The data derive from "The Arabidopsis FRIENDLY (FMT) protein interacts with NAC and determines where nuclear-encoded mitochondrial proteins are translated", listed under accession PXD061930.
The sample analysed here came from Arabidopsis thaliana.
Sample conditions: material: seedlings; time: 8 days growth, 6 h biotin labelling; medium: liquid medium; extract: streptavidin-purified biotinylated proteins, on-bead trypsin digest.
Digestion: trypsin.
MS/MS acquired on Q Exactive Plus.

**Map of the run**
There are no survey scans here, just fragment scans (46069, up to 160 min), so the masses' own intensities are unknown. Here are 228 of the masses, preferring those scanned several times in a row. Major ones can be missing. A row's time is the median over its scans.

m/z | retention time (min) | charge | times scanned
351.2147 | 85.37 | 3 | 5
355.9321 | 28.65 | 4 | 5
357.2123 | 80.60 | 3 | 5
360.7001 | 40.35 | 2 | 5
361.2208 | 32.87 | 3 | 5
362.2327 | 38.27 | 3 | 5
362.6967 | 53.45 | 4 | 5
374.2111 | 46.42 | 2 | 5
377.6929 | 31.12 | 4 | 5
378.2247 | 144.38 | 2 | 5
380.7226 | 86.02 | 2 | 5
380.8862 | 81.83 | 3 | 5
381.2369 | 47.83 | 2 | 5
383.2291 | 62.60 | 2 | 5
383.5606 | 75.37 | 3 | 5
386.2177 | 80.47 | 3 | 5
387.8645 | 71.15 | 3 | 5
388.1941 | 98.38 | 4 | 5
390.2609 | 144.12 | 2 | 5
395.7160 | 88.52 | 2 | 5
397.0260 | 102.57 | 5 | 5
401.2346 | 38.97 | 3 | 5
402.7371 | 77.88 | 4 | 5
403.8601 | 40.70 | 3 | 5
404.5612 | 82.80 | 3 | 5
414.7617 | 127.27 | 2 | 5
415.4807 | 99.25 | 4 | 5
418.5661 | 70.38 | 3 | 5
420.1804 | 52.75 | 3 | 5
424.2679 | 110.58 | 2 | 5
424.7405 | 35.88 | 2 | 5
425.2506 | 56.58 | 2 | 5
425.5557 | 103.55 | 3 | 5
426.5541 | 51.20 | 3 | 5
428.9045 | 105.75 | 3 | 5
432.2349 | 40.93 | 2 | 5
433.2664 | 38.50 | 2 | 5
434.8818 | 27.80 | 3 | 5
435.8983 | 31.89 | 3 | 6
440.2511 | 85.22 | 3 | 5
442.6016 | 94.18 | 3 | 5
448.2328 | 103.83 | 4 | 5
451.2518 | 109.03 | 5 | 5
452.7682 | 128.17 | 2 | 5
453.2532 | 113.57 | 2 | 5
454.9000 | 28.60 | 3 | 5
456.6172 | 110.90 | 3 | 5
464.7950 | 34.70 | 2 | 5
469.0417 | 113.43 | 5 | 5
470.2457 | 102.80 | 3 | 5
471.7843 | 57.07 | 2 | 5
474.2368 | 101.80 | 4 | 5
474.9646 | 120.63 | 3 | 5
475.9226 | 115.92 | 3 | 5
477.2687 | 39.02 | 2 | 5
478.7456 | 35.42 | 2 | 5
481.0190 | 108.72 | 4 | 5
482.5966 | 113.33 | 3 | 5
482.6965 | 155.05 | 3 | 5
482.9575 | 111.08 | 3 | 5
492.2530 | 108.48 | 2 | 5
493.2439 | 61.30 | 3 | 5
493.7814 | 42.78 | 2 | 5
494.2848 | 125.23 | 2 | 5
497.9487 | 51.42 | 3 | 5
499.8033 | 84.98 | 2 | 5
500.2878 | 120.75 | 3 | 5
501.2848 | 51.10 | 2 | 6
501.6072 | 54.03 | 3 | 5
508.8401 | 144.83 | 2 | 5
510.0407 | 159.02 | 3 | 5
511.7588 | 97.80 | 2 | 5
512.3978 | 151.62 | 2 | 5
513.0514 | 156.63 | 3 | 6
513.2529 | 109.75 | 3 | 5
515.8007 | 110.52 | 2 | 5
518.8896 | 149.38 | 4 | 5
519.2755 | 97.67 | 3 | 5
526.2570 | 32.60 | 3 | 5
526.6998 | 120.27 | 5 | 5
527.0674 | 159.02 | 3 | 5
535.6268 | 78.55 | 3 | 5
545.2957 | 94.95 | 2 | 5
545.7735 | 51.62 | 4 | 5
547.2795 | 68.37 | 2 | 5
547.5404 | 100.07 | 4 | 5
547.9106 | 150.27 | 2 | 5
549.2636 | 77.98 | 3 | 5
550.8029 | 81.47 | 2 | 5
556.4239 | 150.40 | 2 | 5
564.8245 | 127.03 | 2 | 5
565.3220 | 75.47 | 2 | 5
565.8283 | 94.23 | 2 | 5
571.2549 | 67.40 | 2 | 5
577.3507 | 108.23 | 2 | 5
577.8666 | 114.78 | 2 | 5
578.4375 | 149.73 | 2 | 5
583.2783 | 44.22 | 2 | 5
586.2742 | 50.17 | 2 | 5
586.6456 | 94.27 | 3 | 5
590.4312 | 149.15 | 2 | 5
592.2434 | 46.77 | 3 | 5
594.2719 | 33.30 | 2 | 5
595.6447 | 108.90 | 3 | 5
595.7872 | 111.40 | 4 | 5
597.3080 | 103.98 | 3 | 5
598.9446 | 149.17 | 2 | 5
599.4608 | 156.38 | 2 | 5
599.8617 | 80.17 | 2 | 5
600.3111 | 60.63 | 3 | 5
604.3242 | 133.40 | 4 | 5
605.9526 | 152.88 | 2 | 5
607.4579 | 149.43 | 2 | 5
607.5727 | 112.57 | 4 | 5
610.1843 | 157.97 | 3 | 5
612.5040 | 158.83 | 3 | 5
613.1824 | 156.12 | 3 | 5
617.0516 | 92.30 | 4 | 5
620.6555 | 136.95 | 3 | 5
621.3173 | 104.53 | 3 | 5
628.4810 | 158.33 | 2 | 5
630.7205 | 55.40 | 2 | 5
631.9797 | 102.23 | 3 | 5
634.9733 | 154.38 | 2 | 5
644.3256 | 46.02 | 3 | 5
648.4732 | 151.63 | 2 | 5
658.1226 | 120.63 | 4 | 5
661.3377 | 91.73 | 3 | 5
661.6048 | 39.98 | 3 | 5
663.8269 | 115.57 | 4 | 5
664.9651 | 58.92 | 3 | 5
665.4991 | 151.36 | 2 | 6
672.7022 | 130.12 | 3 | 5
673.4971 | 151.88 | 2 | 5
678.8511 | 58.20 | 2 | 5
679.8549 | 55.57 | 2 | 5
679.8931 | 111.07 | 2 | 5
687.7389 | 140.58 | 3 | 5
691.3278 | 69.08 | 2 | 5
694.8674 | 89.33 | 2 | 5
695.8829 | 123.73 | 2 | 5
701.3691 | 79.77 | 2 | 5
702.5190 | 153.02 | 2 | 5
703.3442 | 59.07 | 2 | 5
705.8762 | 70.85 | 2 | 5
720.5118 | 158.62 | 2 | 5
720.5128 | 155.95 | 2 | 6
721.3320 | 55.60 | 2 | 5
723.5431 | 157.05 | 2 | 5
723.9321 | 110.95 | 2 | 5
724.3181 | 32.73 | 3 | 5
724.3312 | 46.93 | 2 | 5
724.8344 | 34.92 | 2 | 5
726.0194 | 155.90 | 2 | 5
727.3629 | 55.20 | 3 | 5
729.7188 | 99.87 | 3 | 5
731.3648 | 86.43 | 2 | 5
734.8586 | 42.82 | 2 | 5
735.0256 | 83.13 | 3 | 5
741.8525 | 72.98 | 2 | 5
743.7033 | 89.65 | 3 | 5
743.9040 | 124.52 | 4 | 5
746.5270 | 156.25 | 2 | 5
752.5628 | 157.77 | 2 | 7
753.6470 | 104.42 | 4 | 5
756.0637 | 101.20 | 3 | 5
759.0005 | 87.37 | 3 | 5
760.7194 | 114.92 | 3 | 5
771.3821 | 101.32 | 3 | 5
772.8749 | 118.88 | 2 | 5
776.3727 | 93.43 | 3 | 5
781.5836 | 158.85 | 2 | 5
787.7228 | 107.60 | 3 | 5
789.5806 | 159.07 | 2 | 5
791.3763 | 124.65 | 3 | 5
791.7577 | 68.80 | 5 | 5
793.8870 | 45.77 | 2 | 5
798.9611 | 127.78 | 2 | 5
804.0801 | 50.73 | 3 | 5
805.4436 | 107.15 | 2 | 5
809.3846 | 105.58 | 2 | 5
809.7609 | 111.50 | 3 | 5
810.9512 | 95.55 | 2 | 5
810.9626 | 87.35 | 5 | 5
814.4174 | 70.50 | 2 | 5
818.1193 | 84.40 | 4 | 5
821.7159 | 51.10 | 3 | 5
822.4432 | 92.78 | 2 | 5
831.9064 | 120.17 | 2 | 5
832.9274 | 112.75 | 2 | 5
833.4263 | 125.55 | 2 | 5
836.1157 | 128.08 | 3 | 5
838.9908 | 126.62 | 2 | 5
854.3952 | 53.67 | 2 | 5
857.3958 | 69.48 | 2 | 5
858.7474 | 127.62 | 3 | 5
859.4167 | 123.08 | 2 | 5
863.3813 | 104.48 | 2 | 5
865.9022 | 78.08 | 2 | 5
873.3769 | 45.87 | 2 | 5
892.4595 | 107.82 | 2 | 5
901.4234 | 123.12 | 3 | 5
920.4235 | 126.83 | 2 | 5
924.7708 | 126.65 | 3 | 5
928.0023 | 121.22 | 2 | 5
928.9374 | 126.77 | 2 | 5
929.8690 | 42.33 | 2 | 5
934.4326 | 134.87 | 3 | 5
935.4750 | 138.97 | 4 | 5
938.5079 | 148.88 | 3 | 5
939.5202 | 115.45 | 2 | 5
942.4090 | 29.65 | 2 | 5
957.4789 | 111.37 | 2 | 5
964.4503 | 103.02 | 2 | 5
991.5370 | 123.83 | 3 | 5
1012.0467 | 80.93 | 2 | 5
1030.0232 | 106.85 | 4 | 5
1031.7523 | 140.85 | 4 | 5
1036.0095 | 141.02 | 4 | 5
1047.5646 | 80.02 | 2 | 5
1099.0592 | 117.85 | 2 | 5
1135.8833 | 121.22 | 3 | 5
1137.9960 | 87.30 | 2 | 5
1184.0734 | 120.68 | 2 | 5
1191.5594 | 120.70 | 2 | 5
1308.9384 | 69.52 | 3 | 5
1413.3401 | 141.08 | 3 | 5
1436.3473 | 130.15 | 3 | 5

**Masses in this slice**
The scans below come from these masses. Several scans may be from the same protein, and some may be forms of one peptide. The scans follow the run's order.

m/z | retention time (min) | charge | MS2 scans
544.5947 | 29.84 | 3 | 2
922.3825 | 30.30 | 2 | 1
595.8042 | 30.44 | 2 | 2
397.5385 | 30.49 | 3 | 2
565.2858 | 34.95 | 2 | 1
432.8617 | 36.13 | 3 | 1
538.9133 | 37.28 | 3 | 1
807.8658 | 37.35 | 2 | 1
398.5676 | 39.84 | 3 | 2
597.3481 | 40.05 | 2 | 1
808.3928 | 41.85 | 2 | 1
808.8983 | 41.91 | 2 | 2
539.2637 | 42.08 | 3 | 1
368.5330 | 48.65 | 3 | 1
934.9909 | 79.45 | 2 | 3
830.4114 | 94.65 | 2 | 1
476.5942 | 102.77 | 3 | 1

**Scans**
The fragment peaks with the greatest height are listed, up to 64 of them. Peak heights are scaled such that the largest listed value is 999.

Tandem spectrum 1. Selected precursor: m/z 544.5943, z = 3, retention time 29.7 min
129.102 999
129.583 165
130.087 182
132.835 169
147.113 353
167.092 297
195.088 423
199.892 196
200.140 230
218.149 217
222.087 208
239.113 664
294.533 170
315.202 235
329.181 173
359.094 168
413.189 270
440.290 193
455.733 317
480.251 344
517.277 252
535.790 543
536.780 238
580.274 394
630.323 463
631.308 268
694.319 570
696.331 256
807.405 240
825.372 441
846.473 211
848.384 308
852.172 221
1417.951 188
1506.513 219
Peptide: THAKEEEINSM(+15.99)QAK
Est. probability: 99%
Also possible: none found
From: Protein WVD2-like 5 (WDL5, Q94C48)
Matched peaks: y1-H2O at 129.102, b2 at 239.113, y6 at 694.319, y6-CH4SO at 630.323, b7 at 825.372, y5 at 580.274, y1 at 147.113, b7^2 at 413.189, b6 at 696.331, y7 at 807.405, y2-H2O at 200.140, y2 at 218.149, y1-NH3 at 130.087, y3-NH3 at 329.181

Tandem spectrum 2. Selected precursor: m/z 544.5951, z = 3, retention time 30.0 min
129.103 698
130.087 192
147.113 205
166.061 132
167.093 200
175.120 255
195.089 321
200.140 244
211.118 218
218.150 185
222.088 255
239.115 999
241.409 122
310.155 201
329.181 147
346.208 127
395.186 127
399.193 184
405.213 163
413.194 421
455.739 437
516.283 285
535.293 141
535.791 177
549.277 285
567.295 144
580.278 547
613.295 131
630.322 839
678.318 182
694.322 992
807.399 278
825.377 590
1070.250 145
The same precursor as scan 1 and at about the same time. Shared peaks include that scan's b2, b7, b7^2, y1, y2, y5, y6 and y7.
Peptide: THAKEEEINSM(+15.99)QAK
Est. probability: 99%
Also possible: none found
From: Protein WVD2-like 5 (WDL5, Q94C48)
Matched peaks: b2 at 239.115, y6 at 694.322, y6-CH4SO at 630.322, y1-H2O at 129.103, b7 at 825.377, y5 at 580.278, b7^2 at 413.194, b5-H2O at 549.277, y5-CH4SO at 516.283, y7 at 807.399, y2-H2O at 200.140, a2 at 211.118, y1 at 147.113, b3 at 310.155, y1-NH3 at 130.087, y2 at 218.150, b6-H2O at 678.318, y3-NH3 at 329.181, b5 at 567.295, y3 at 346.208

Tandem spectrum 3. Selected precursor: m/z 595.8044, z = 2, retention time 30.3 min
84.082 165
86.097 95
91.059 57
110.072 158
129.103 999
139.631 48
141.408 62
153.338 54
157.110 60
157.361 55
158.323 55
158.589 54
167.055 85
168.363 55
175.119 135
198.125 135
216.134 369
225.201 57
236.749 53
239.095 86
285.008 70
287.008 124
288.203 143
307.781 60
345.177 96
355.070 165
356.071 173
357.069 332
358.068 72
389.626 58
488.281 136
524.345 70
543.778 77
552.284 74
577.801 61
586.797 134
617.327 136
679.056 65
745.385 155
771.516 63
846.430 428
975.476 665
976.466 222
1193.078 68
Peptide: SKETQEAELR
Est. probability: 99%
Also possible: none found
From: Protein WVD2-like 5 (WDL5, Q94C48)
Matched peaks: y8 at 975.476, y7 at 846.430, b2 at 216.134, Imm-K-NH3 at 84.082, y6 at 745.385, y2 at 288.203, y5 at 617.327, y4 at 488.281, y1 at 175.119, b2-H2O at 198.125, p-H2O^2 at 586.797, b3 at 345.177, Imm-L/I at 86.097, y9-NH3^2 at 543.778, y9^2 at 552.284, y1-H2O at 157.110

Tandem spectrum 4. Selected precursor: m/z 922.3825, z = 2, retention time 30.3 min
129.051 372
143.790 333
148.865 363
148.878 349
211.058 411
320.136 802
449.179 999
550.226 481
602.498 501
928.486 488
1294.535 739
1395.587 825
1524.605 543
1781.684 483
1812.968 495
Peptide: (-17.03)-QAHETSEDDTQSSNSPK
Est. probability: 60%
Also possible: anything else 40%
From: Protein WVD2-like 5 (WDL5, Q94C48), if the peptide is right
Matched peaks: b4 at 449.179, y13 at 1395.587, b3 at 320.136, y12 at 1294.535, b5 at 550.226

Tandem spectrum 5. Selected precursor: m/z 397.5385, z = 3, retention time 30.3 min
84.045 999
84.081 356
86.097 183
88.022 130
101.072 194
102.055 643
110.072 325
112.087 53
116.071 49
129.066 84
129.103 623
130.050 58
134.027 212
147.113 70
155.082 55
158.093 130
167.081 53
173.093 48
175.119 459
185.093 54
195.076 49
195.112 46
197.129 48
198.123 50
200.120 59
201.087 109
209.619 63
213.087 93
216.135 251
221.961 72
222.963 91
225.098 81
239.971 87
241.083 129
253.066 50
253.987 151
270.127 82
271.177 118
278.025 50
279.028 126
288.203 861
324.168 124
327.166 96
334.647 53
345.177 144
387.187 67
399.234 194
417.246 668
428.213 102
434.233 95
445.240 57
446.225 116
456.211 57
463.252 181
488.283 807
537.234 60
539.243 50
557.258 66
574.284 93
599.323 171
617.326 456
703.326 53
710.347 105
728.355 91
The same neutral mass as scan 3, in a different charge state and at about the same time. The peaks in common include that scan's b2, b3, y1, y2, y4 and y5.
Peptide: SKETQEAELR
Est. probability: 98%
Also possible: none found
From: Protein WVD2-like 5 (WDL5, Q94C48)
Matched peaks: Imm-E-H2O at 84.045, y2 at 288.203, y4 at 488.283, y3 at 417.246, Imm-E at 102.055, y1 at 175.119, y5 at 617.326, Imm-K-NH3 at 84.081, b2 at 216.135, y3-H2O at 399.234, Imm-Q at 101.072, Imm-L/I at 86.097, b3 at 345.177, y1-NH3 at 158.093, y2-NH3 at 271.177, b4 at 446.225, int. EA at 201.087, b4-H2O at 428.213, b3-H2O at 327.166, b5 at 574.284, y6-NH3 at 728.355, b5-NH3 at 557.258, y3-H2O^2 at 200.120, b6 at 703.326, Imm-R-NH3 at 112.087, b2-H2O at 198.123, b3^2 at 173.093

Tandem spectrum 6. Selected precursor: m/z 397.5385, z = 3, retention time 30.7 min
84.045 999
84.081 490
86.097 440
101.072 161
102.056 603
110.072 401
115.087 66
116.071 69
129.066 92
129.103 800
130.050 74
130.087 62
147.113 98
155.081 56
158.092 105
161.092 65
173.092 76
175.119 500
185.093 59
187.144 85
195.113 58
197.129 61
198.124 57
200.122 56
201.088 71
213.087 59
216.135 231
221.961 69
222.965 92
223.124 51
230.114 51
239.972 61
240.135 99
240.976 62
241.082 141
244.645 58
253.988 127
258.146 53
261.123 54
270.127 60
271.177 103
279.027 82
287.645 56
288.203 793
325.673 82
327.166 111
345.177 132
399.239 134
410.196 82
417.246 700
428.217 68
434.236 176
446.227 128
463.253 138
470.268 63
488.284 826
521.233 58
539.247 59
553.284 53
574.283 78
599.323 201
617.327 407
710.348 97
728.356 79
The same precursor as scan 5 and at about the same time. Recurring here: scan 5's b3^2, b4, b5, y1, y2, y3, y4 and y5.
Peptide: SKETQEAELR
Est. probability: 99%
Also possible: none found
From: Protein WVD2-like 5 (WDL5, Q94C48)
Matched peaks: Imm-E-H2O at 84.045, y4 at 488.284, y2 at 288.203, y3 at 417.246, Imm-E at 102.056, y1 at 175.119, Imm-K-NH3 at 84.081, Imm-L/I at 86.097, y5 at 617.327, b2 at 216.135, Imm-Q at 101.072, y3-H2O at 399.239, b3 at 345.177, b4 at 446.227, b3-H2O at 327.166, y1-NH3 at 158.092, y2-NH3 at 271.177, int. KE-H2O at 240.135, y6-NH3 at 728.356, b5 at 574.283, b3^2 at 173.092, int. EA at 201.088, b4-H2O at 428.217, y4-H2O at 470.268, y4^2 at 244.645, b2-H2O at 198.124, b5^2 at 287.645, y3-H2O^2 at 200.122, int. KE at 258.146, int. TQ at 230.114

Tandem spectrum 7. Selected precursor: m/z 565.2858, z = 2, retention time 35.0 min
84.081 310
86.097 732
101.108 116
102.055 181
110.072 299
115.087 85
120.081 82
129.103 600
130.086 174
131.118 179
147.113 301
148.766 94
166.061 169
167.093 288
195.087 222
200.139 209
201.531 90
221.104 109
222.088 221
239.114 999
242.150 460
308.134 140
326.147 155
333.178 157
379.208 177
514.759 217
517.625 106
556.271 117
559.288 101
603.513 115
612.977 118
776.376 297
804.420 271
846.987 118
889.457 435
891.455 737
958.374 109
Peptide: THSGPFVAGEK
Est. probability: 99%
Also possible: none found
From: Glutathione S-transferase DHAR2 (DHAR2, Q9FRL8)
Matched peaks: b2 at 239.114, y9 at 891.455, y1-H2O at 129.103, Imm-K-NH3 at 84.081, y1 at 147.113, Imm-H at 110.072, y8 at 804.420, y10^2 at 514.759, Imm-E at 102.055, y1-NH3 at 130.086, y3 at 333.178, b3 at 326.147, b3-H2O at 308.134, p-H2O^2 at 556.271, Imm-K at 101.108, b2-H2O at 221.104, Imm-F at 120.081

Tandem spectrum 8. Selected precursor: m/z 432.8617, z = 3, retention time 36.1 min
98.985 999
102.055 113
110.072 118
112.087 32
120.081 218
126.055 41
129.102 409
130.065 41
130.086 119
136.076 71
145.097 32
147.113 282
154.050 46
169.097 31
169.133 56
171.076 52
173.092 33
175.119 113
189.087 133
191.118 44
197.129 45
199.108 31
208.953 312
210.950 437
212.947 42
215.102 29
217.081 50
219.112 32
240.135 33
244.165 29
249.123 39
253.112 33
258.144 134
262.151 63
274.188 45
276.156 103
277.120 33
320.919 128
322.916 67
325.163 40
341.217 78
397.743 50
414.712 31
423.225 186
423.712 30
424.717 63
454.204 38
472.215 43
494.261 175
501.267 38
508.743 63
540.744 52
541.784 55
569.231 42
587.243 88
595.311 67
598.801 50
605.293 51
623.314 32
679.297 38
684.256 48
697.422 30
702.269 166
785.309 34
Peptide: ERGEDDTAFEK
Est. probability: 99%
Also possible: none found
From: Protein ROOT HAIR DEFECTIVE 3 (RHD3, P93042) (or a close relative)
Matched peaks: y1-H2O at 129.102, y1 at 147.113, Imm-F at 120.081, y3 at 423.225, y4 at 494.261, b6 at 702.269, y2-H2O at 258.144, y1-NH3 at 130.086, a1 at 102.055, y2 at 276.156, b5 at 587.243, y5 at 595.311, b6-H2O at 684.256, b4 at 472.215, b5-H2O at 569.231, b3-H2O at 325.163, b4-H2O at 454.204, b7-H2O at 785.309, Imm-R-NH3 at 112.087

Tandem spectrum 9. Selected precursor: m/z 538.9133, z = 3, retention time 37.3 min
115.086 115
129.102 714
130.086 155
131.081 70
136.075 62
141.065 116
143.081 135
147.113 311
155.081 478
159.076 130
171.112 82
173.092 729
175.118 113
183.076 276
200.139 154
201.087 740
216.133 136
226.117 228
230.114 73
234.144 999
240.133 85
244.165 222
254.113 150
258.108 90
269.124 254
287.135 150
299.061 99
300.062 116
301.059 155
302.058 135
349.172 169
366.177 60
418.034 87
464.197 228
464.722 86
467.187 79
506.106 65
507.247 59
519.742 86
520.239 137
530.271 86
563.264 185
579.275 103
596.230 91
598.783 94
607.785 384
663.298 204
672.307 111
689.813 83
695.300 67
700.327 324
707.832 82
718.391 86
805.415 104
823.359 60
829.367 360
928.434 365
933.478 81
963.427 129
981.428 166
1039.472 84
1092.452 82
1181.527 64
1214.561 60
Peptide: EAAEGTQVEHVDDSK
Est. probability: 99%
Also possible: none found
From: Protein WVD2-like 5 (WDL5, Q94C48)
Matched peaks: y2 at 234.144, b2 at 201.087, a2 at 173.092, y1-H2O at 129.102, y11^2 at 607.785, y8 at 928.434, y7 at 829.367, y6 at 700.327, y1 at 147.113, b2-H2O at 183.076, int. GTQ-H2O at 269.124, y4 at 464.197, y12-H2O^2 at 663.298, y5 at 563.264, y3 at 349.172, y1-NH3 at 130.086, int. GTQ at 287.135, b3-H2O at 254.113, y9-NH3^2 at 520.239, y2-H2O at 216.133, int. AA at 143.081, int. GT at 159.076, int. GT-H2O at 141.065, int. AA-CO at 115.086, y12^2 at 672.307, y10^2 at 579.275, y11-H2O^2 at 598.783, int. AEG at 258.108, y9-H2O^2 at 519.742, y8^2 at 464.722, y9-NH3 at 1039.472, y13^2 at 707.832, int. HVDD at 467.187, int. TQ at 230.114, int. GT-CO at 131.081, int. VEH at 366.177, y11 at 1214.561

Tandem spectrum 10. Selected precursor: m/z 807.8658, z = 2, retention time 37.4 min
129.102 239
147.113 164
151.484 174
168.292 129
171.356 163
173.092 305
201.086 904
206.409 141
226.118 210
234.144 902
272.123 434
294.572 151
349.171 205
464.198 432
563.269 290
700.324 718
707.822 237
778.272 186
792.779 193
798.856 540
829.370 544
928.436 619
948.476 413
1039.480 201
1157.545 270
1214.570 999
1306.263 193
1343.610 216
The same neutral mass as scan 9, in a different charge state and at about the same time. The peaks in common include that scan's y3, y4, y5, y6, y7, y8, y11 and y13^2.
Peptide: EAAEGTQVEHVDDSK
Est. probability: 99%
Also possible: none found
From: Protein WVD2-like 5 (WDL5, Q94C48)
Matched peaks: y11 at 1214.570, b2 at 201.086, y2 at 234.144, y6 at 700.324, y8 at 928.436, y7 at 829.370, p-H2O^2 at 798.856, b3 at 272.123, y4 at 464.198, a2 at 173.092, y5 at 563.269, y10 at 1157.545, y1-H2O at 129.102, y13^2 at 707.822, y12 at 1343.610, y3 at 349.171, y9-NH3 at 1039.480, y1 at 147.113

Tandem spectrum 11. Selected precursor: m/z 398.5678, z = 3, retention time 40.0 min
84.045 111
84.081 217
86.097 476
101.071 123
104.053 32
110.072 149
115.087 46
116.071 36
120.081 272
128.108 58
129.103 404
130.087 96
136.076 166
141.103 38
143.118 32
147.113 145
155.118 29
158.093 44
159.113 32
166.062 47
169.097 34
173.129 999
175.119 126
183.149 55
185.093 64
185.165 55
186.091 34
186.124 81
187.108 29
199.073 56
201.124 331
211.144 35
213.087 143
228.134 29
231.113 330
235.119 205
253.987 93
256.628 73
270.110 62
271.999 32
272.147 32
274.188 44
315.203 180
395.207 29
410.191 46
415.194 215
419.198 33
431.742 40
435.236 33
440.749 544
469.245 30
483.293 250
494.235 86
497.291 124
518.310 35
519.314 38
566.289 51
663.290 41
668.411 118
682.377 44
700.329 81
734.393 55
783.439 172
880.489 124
Peptide: TVLPDGKPAPAK
Est. probability: 99%
Also possible: none found
From: Protein WVD2-like 5 (WDL5, Q94C48)
Matched peaks: a2 at 173.129, y9^2 at 440.749, Imm-L/I at 86.097, y1-H2O at 129.103, b2 at 201.124, y5 at 483.293, Imm-K-NH3 at 84.081, y3 at 315.203, y8 at 783.439, y1 at 147.113, int. PD at 213.087, y9 at 880.489, y10^2 at 497.291, y7 at 668.411, y1-NH3 at 130.087, int. GK at 186.124, int. PD-CO at 185.093, int. PDG at 270.110, int. LP-CO at 183.149, b9-NH3^2 at 431.742, int. PA-CO at 141.103, int. LP at 211.144, int. PA at 169.097

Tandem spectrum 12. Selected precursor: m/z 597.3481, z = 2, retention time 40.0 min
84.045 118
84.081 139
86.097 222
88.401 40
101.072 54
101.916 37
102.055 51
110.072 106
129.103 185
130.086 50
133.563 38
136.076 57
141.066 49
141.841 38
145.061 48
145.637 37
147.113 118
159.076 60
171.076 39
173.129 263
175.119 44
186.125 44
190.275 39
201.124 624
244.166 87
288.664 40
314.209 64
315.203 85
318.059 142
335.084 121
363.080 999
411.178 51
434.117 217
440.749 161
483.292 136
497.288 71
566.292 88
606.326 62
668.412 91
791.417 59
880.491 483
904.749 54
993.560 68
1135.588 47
The same neutral mass as scan 11, in a different charge state and at about the same time. The peaks in common include that scan's b2, y1, y3, y5, y7, y9, y9^2 and y10^2.
Peptide: TVLPDGKPAPAK
Est. probability: 99%
Also possible: none found
From: Protein WVD2-like 5 (WDL5, Q94C48)
Matched peaks: b2 at 201.124, y9 at 880.491, a2 at 173.129, Imm-L/I at 86.097, y1-H2O at 129.103, y9^2 at 440.749, Imm-K-NH3 at 84.081, y5 at 483.292, y1 at 147.113, y7 at 668.412, int. PDGKPA at 566.292, y3 at 315.203, y10^2 at 497.288, y10 at 993.560, b3 at 314.209, b8-NH3 at 791.417, y1-NH3 at 130.086, int. GK at 186.125

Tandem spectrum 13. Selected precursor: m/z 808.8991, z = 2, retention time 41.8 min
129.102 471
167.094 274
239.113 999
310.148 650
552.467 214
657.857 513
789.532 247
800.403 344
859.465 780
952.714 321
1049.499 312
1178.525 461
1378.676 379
Peptide: THAKEEEINSMQAK picked at isotope +1
Est. probability: 85%
Also possible: anything else 15%
From: Protein WVD2-like 5 (WDL5, Q94C48)
Matched peaks: b2 at 239.113, b3 at 310.148, y1-H2O at 129.102, y10 at 1178.525, y9 at 1049.499

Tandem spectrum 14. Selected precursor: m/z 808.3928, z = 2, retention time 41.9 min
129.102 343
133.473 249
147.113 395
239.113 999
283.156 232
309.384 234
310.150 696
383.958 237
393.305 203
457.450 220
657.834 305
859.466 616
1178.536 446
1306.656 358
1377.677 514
Against scan 2, this peptide measures about 15.99 Da lighter. The peaks in common include scan 2's b2, b3 and y1.
Peptide: THAKEEEINSMQAK
Est. probability: 90%
Also possible: none found
From: Protein WVD2-like 5 (WDL5, Q94C48)
Matched peaks: b2 at 239.113, b3 at 310.150, y12 at 1377.677, y10 at 1178.536, y1 at 147.113, y11 at 1306.656, y1-H2O at 129.102

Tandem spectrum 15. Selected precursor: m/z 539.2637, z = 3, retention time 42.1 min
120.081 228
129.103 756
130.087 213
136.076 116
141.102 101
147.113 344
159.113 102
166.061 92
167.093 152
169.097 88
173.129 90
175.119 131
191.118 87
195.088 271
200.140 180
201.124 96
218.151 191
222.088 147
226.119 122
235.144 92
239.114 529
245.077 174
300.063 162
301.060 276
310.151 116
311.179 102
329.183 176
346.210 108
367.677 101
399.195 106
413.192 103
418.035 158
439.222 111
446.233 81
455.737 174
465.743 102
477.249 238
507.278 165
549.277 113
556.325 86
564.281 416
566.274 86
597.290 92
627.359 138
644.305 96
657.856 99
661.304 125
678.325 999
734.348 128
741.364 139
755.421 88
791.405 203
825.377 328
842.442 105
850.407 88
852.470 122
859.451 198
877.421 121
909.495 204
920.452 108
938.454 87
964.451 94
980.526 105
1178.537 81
Same neutral mass as scan 14, in a different charge state and at about the same time. Shared peaks include that scan's b2, b3, y1 and y10.
Peptide: THAKEEEINSMQAK
Est. probability: 99%
Also possible: none found
From: Protein WVD2-like 5 (WDL5, Q94C48)
Matched peaks: y6 at 678.325, y1-H2O at 129.103, b2 at 239.114, y5 at 564.281, y1 at 147.113, b7 at 825.377, y4 at 477.249, y1-NH3 at 130.087, y7 at 791.405, y2 at 218.151, y2-H2O at 200.140, y3-NH3 at 329.183, y6-NH3 at 661.304, b3 at 310.151, b5-H2O at 549.277, y3 at 346.210, y8 at 920.452, b7^2 at 413.192, y2-NH3 at 201.124, b8 at 938.454, y10 at 1178.537

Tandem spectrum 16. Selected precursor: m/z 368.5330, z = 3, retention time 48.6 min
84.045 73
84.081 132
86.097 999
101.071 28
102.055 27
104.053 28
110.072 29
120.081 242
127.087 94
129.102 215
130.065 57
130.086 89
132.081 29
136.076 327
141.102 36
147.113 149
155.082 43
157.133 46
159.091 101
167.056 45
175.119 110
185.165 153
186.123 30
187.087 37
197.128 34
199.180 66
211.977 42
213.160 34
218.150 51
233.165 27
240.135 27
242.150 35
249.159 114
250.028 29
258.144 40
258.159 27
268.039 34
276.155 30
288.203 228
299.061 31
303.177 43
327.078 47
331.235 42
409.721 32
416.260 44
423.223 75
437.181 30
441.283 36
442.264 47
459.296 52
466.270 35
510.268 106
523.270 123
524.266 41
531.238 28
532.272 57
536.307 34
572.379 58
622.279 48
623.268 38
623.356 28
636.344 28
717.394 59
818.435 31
Peptide: VWTGKEDIR
Est. probability: 85%
Also possible: VWTGKEDLR 10%
I/L variants: identical fragment masses.
From: Protein ROOT HAIR DEFECTIVE 3 (RHD3, P93042) (or a close relative)
Matched peaks (best match): Imm-L/I at 86.097, y2 at 288.203, Imm-K-NH3 at 84.081, y1 at 175.119, Imm-W at 159.091, Imm-E-H2O at 84.045, y6 at 717.394, y4 at 532.272, y7^2 at 409.721, y7 at 818.435, Imm-E at 102.055, a2 at 258.159

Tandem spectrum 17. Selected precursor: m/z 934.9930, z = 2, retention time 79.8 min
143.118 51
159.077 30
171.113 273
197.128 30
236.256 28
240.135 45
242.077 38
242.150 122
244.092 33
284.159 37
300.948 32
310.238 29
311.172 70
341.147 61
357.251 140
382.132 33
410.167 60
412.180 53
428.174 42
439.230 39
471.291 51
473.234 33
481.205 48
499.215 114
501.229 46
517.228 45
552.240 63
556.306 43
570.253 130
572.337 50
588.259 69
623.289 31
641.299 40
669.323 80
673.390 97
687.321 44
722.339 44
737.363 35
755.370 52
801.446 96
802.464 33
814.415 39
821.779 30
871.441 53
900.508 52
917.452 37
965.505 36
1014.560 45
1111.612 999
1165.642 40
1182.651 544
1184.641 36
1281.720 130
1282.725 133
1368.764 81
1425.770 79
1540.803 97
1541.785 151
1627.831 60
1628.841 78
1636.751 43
Peptide: VAASN(+0.98)GSVAPNVQTTNPLK
Est. probability: 99%
Also possible: none found
From: Protein WVD2-like 5 (WDL5, Q94C48)
Matched peaks: y10 at 1111.612, y11 at 1182.651, b2 at 171.113, y3 at 357.251, y12 M+1 at 1282.725, b7-H2O at 570.253, y12 at 1281.720, b3 at 242.150, y15 at 1540.803, y6 at 673.390, y7 at 801.446, y13 at 1368.764, b8-H2O at 669.323, y14 at 1425.770, y16 M+1 at 1628.841, b4-H2O at 311.172, b7 at 588.259, y16 at 1627.831, y8 at 900.508, y4 at 471.291, a2 at 143.118, y5 at 572.337, b6 at 501.229, y9 at 1014.560, b8 at 687.321, y10^2 at 556.306, y11-NH3 at 1165.642, y16^2 at 814.415, int. PNVQ at 439.230, a6 at 473.234, int. AS at 159.077

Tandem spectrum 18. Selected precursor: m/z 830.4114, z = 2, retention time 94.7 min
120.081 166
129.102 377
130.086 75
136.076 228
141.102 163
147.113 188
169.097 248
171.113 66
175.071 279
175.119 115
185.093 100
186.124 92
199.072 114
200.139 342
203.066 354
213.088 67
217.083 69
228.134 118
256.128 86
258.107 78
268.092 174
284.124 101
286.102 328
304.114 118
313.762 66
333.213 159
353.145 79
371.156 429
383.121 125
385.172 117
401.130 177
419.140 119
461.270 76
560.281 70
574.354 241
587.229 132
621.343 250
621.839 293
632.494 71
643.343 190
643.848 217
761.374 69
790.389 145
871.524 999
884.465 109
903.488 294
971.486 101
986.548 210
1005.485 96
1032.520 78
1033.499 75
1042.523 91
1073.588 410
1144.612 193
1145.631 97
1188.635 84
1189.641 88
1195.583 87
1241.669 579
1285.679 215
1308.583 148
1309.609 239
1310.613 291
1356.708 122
Peptide: DSTDPASDPSILQSVK
Est. probability: 99%
Also possible: none found
From: AP-5 complex subunit zeta-1 (At3g15160, Q8H1F1)
Matched peaks: y8 at 871.524, y12 at 1241.669, int. DPAS at 371.156, y10 at 1073.588, y1-H2O at 129.102, b2 at 203.066, b3-H2O at 286.102, y12^2 M+1 at 621.839, a2 at 175.071, y12^2 at 621.343, int. PA at 169.097, y5 at 574.354, y9 at 986.548, y11 at 1144.612, y1 at 147.113, b4-H2O at 401.130, int. PA-CO at 141.102, y3 at 333.213, b6 at 587.229, y13 at 1356.708, b4 at 419.140, b3 at 304.114, int. TDPA at 385.172, int. TD-H2O at 199.072, int. DPA at 284.124, int. PS at 185.093, int. PAS at 256.128, y4 at 461.270, y1-NH3 at 130.086, int. TD at 217.083, int. DP at 213.088

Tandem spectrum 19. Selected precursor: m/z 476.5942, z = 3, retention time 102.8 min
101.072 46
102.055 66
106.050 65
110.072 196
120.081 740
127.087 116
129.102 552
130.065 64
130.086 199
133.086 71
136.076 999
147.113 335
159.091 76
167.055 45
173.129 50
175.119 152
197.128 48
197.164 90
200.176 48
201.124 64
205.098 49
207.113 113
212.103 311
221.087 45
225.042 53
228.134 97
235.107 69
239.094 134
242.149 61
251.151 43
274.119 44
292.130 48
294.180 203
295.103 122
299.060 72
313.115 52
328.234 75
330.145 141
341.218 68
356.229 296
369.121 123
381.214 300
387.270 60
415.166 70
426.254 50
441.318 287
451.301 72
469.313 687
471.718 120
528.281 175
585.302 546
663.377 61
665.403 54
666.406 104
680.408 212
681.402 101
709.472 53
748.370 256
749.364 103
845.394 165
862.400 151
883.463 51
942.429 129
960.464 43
Peptide: KVGALPNYGFSFK
Est. probability: 99%
Also possible: none found
From: Protein WVD2-like 5 (WDL5, Q94C48)
Matched peaks: Imm-Y at 136.076, Imm-F at 120.081, b5 at 469.313, y1-H2O at 129.102, y5 at 585.302, y1 at 147.113, int. PN at 212.103, y3 at 381.214, b4 at 356.229, a5 at 441.318, y6 at 748.370, b7 at 680.408, y2 at 294.180, y1-NH3 at 130.086, y4 at 528.281, y8-NH3 at 942.429, y8-NH3^2 at 471.718, int. FS-CO at 207.113, int. VGA at 228.134, a4 at 328.234, b5-H2O at 451.301, int. FS at 235.107, int. VGAL at 341.218, int. GAL at 242.149, b7-NH3 at 663.377, b9-NH3 at 883.463, int. GF at 205.098, a2 at 200.176, int. GFS at 292.130, int. GFS-H2O at 274.119

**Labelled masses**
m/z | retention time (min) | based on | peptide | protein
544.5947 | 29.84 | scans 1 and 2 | THAKEEEINSM(+15.99)QAK | WDL5
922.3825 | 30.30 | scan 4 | (-17.03)-QAHETSEDDTQSSNSPK (uncertain) | WDL5, if the peptide is right
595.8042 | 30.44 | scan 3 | SKETQEAELR | WDL5
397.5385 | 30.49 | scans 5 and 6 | SKETQEAELR | WDL5
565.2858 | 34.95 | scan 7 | THSGPFVAGEK | DHAR2
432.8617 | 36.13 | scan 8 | ERGEDDTAFEK | RHD3 (or a close relative)
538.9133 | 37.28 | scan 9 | EAAEGTQVEHVDDSK | WDL5
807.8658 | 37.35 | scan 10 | EAAEGTQVEHVDDSK | WDL5
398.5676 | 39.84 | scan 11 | TVLPDGKPAPAK | WDL5
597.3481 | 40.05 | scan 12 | TVLPDGKPAPAK | WDL5
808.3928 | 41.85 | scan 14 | THAKEEEINSMQAK | WDL5
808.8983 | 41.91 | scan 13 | THAKEEEINSMQAK picked at isotope +1 | WDL5
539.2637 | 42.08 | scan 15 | THAKEEEINSMQAK | WDL5
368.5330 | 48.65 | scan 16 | VWTGKEDIR | RHD3 (or a close relative)
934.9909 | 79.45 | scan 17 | VAASN(+0.98)GSVAPNVQTTNPLK | WDL5
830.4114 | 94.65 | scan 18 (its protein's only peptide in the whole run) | DSTDPASDPSILQSVK | AP-5 complex subunit zeta-1 (Q8H1F1) (rests on one peptide)
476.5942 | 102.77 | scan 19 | KVGALPNYGFSFK | WDL5

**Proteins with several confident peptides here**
- Scans 1, 2, 3, 5, 6, 9, 10, 11, 12, 13, 14, 15, 17 and 19: 6 peptides of Protein WVD2-like 5 (WDL5, Q94C48). These scans cover residues 64-78, 118-136, 198-210, 229-252 and 353-364 of its 437 residues. Scan 4 may belong here too.
- Scans 8 and 16: 2 peptides of Protein ROOT HAIR DEFECTIVE 3 (RHD3, P93042). These scans cover residues 102-112 and 561-569 of its 802 residues. Each could also come from a close relative.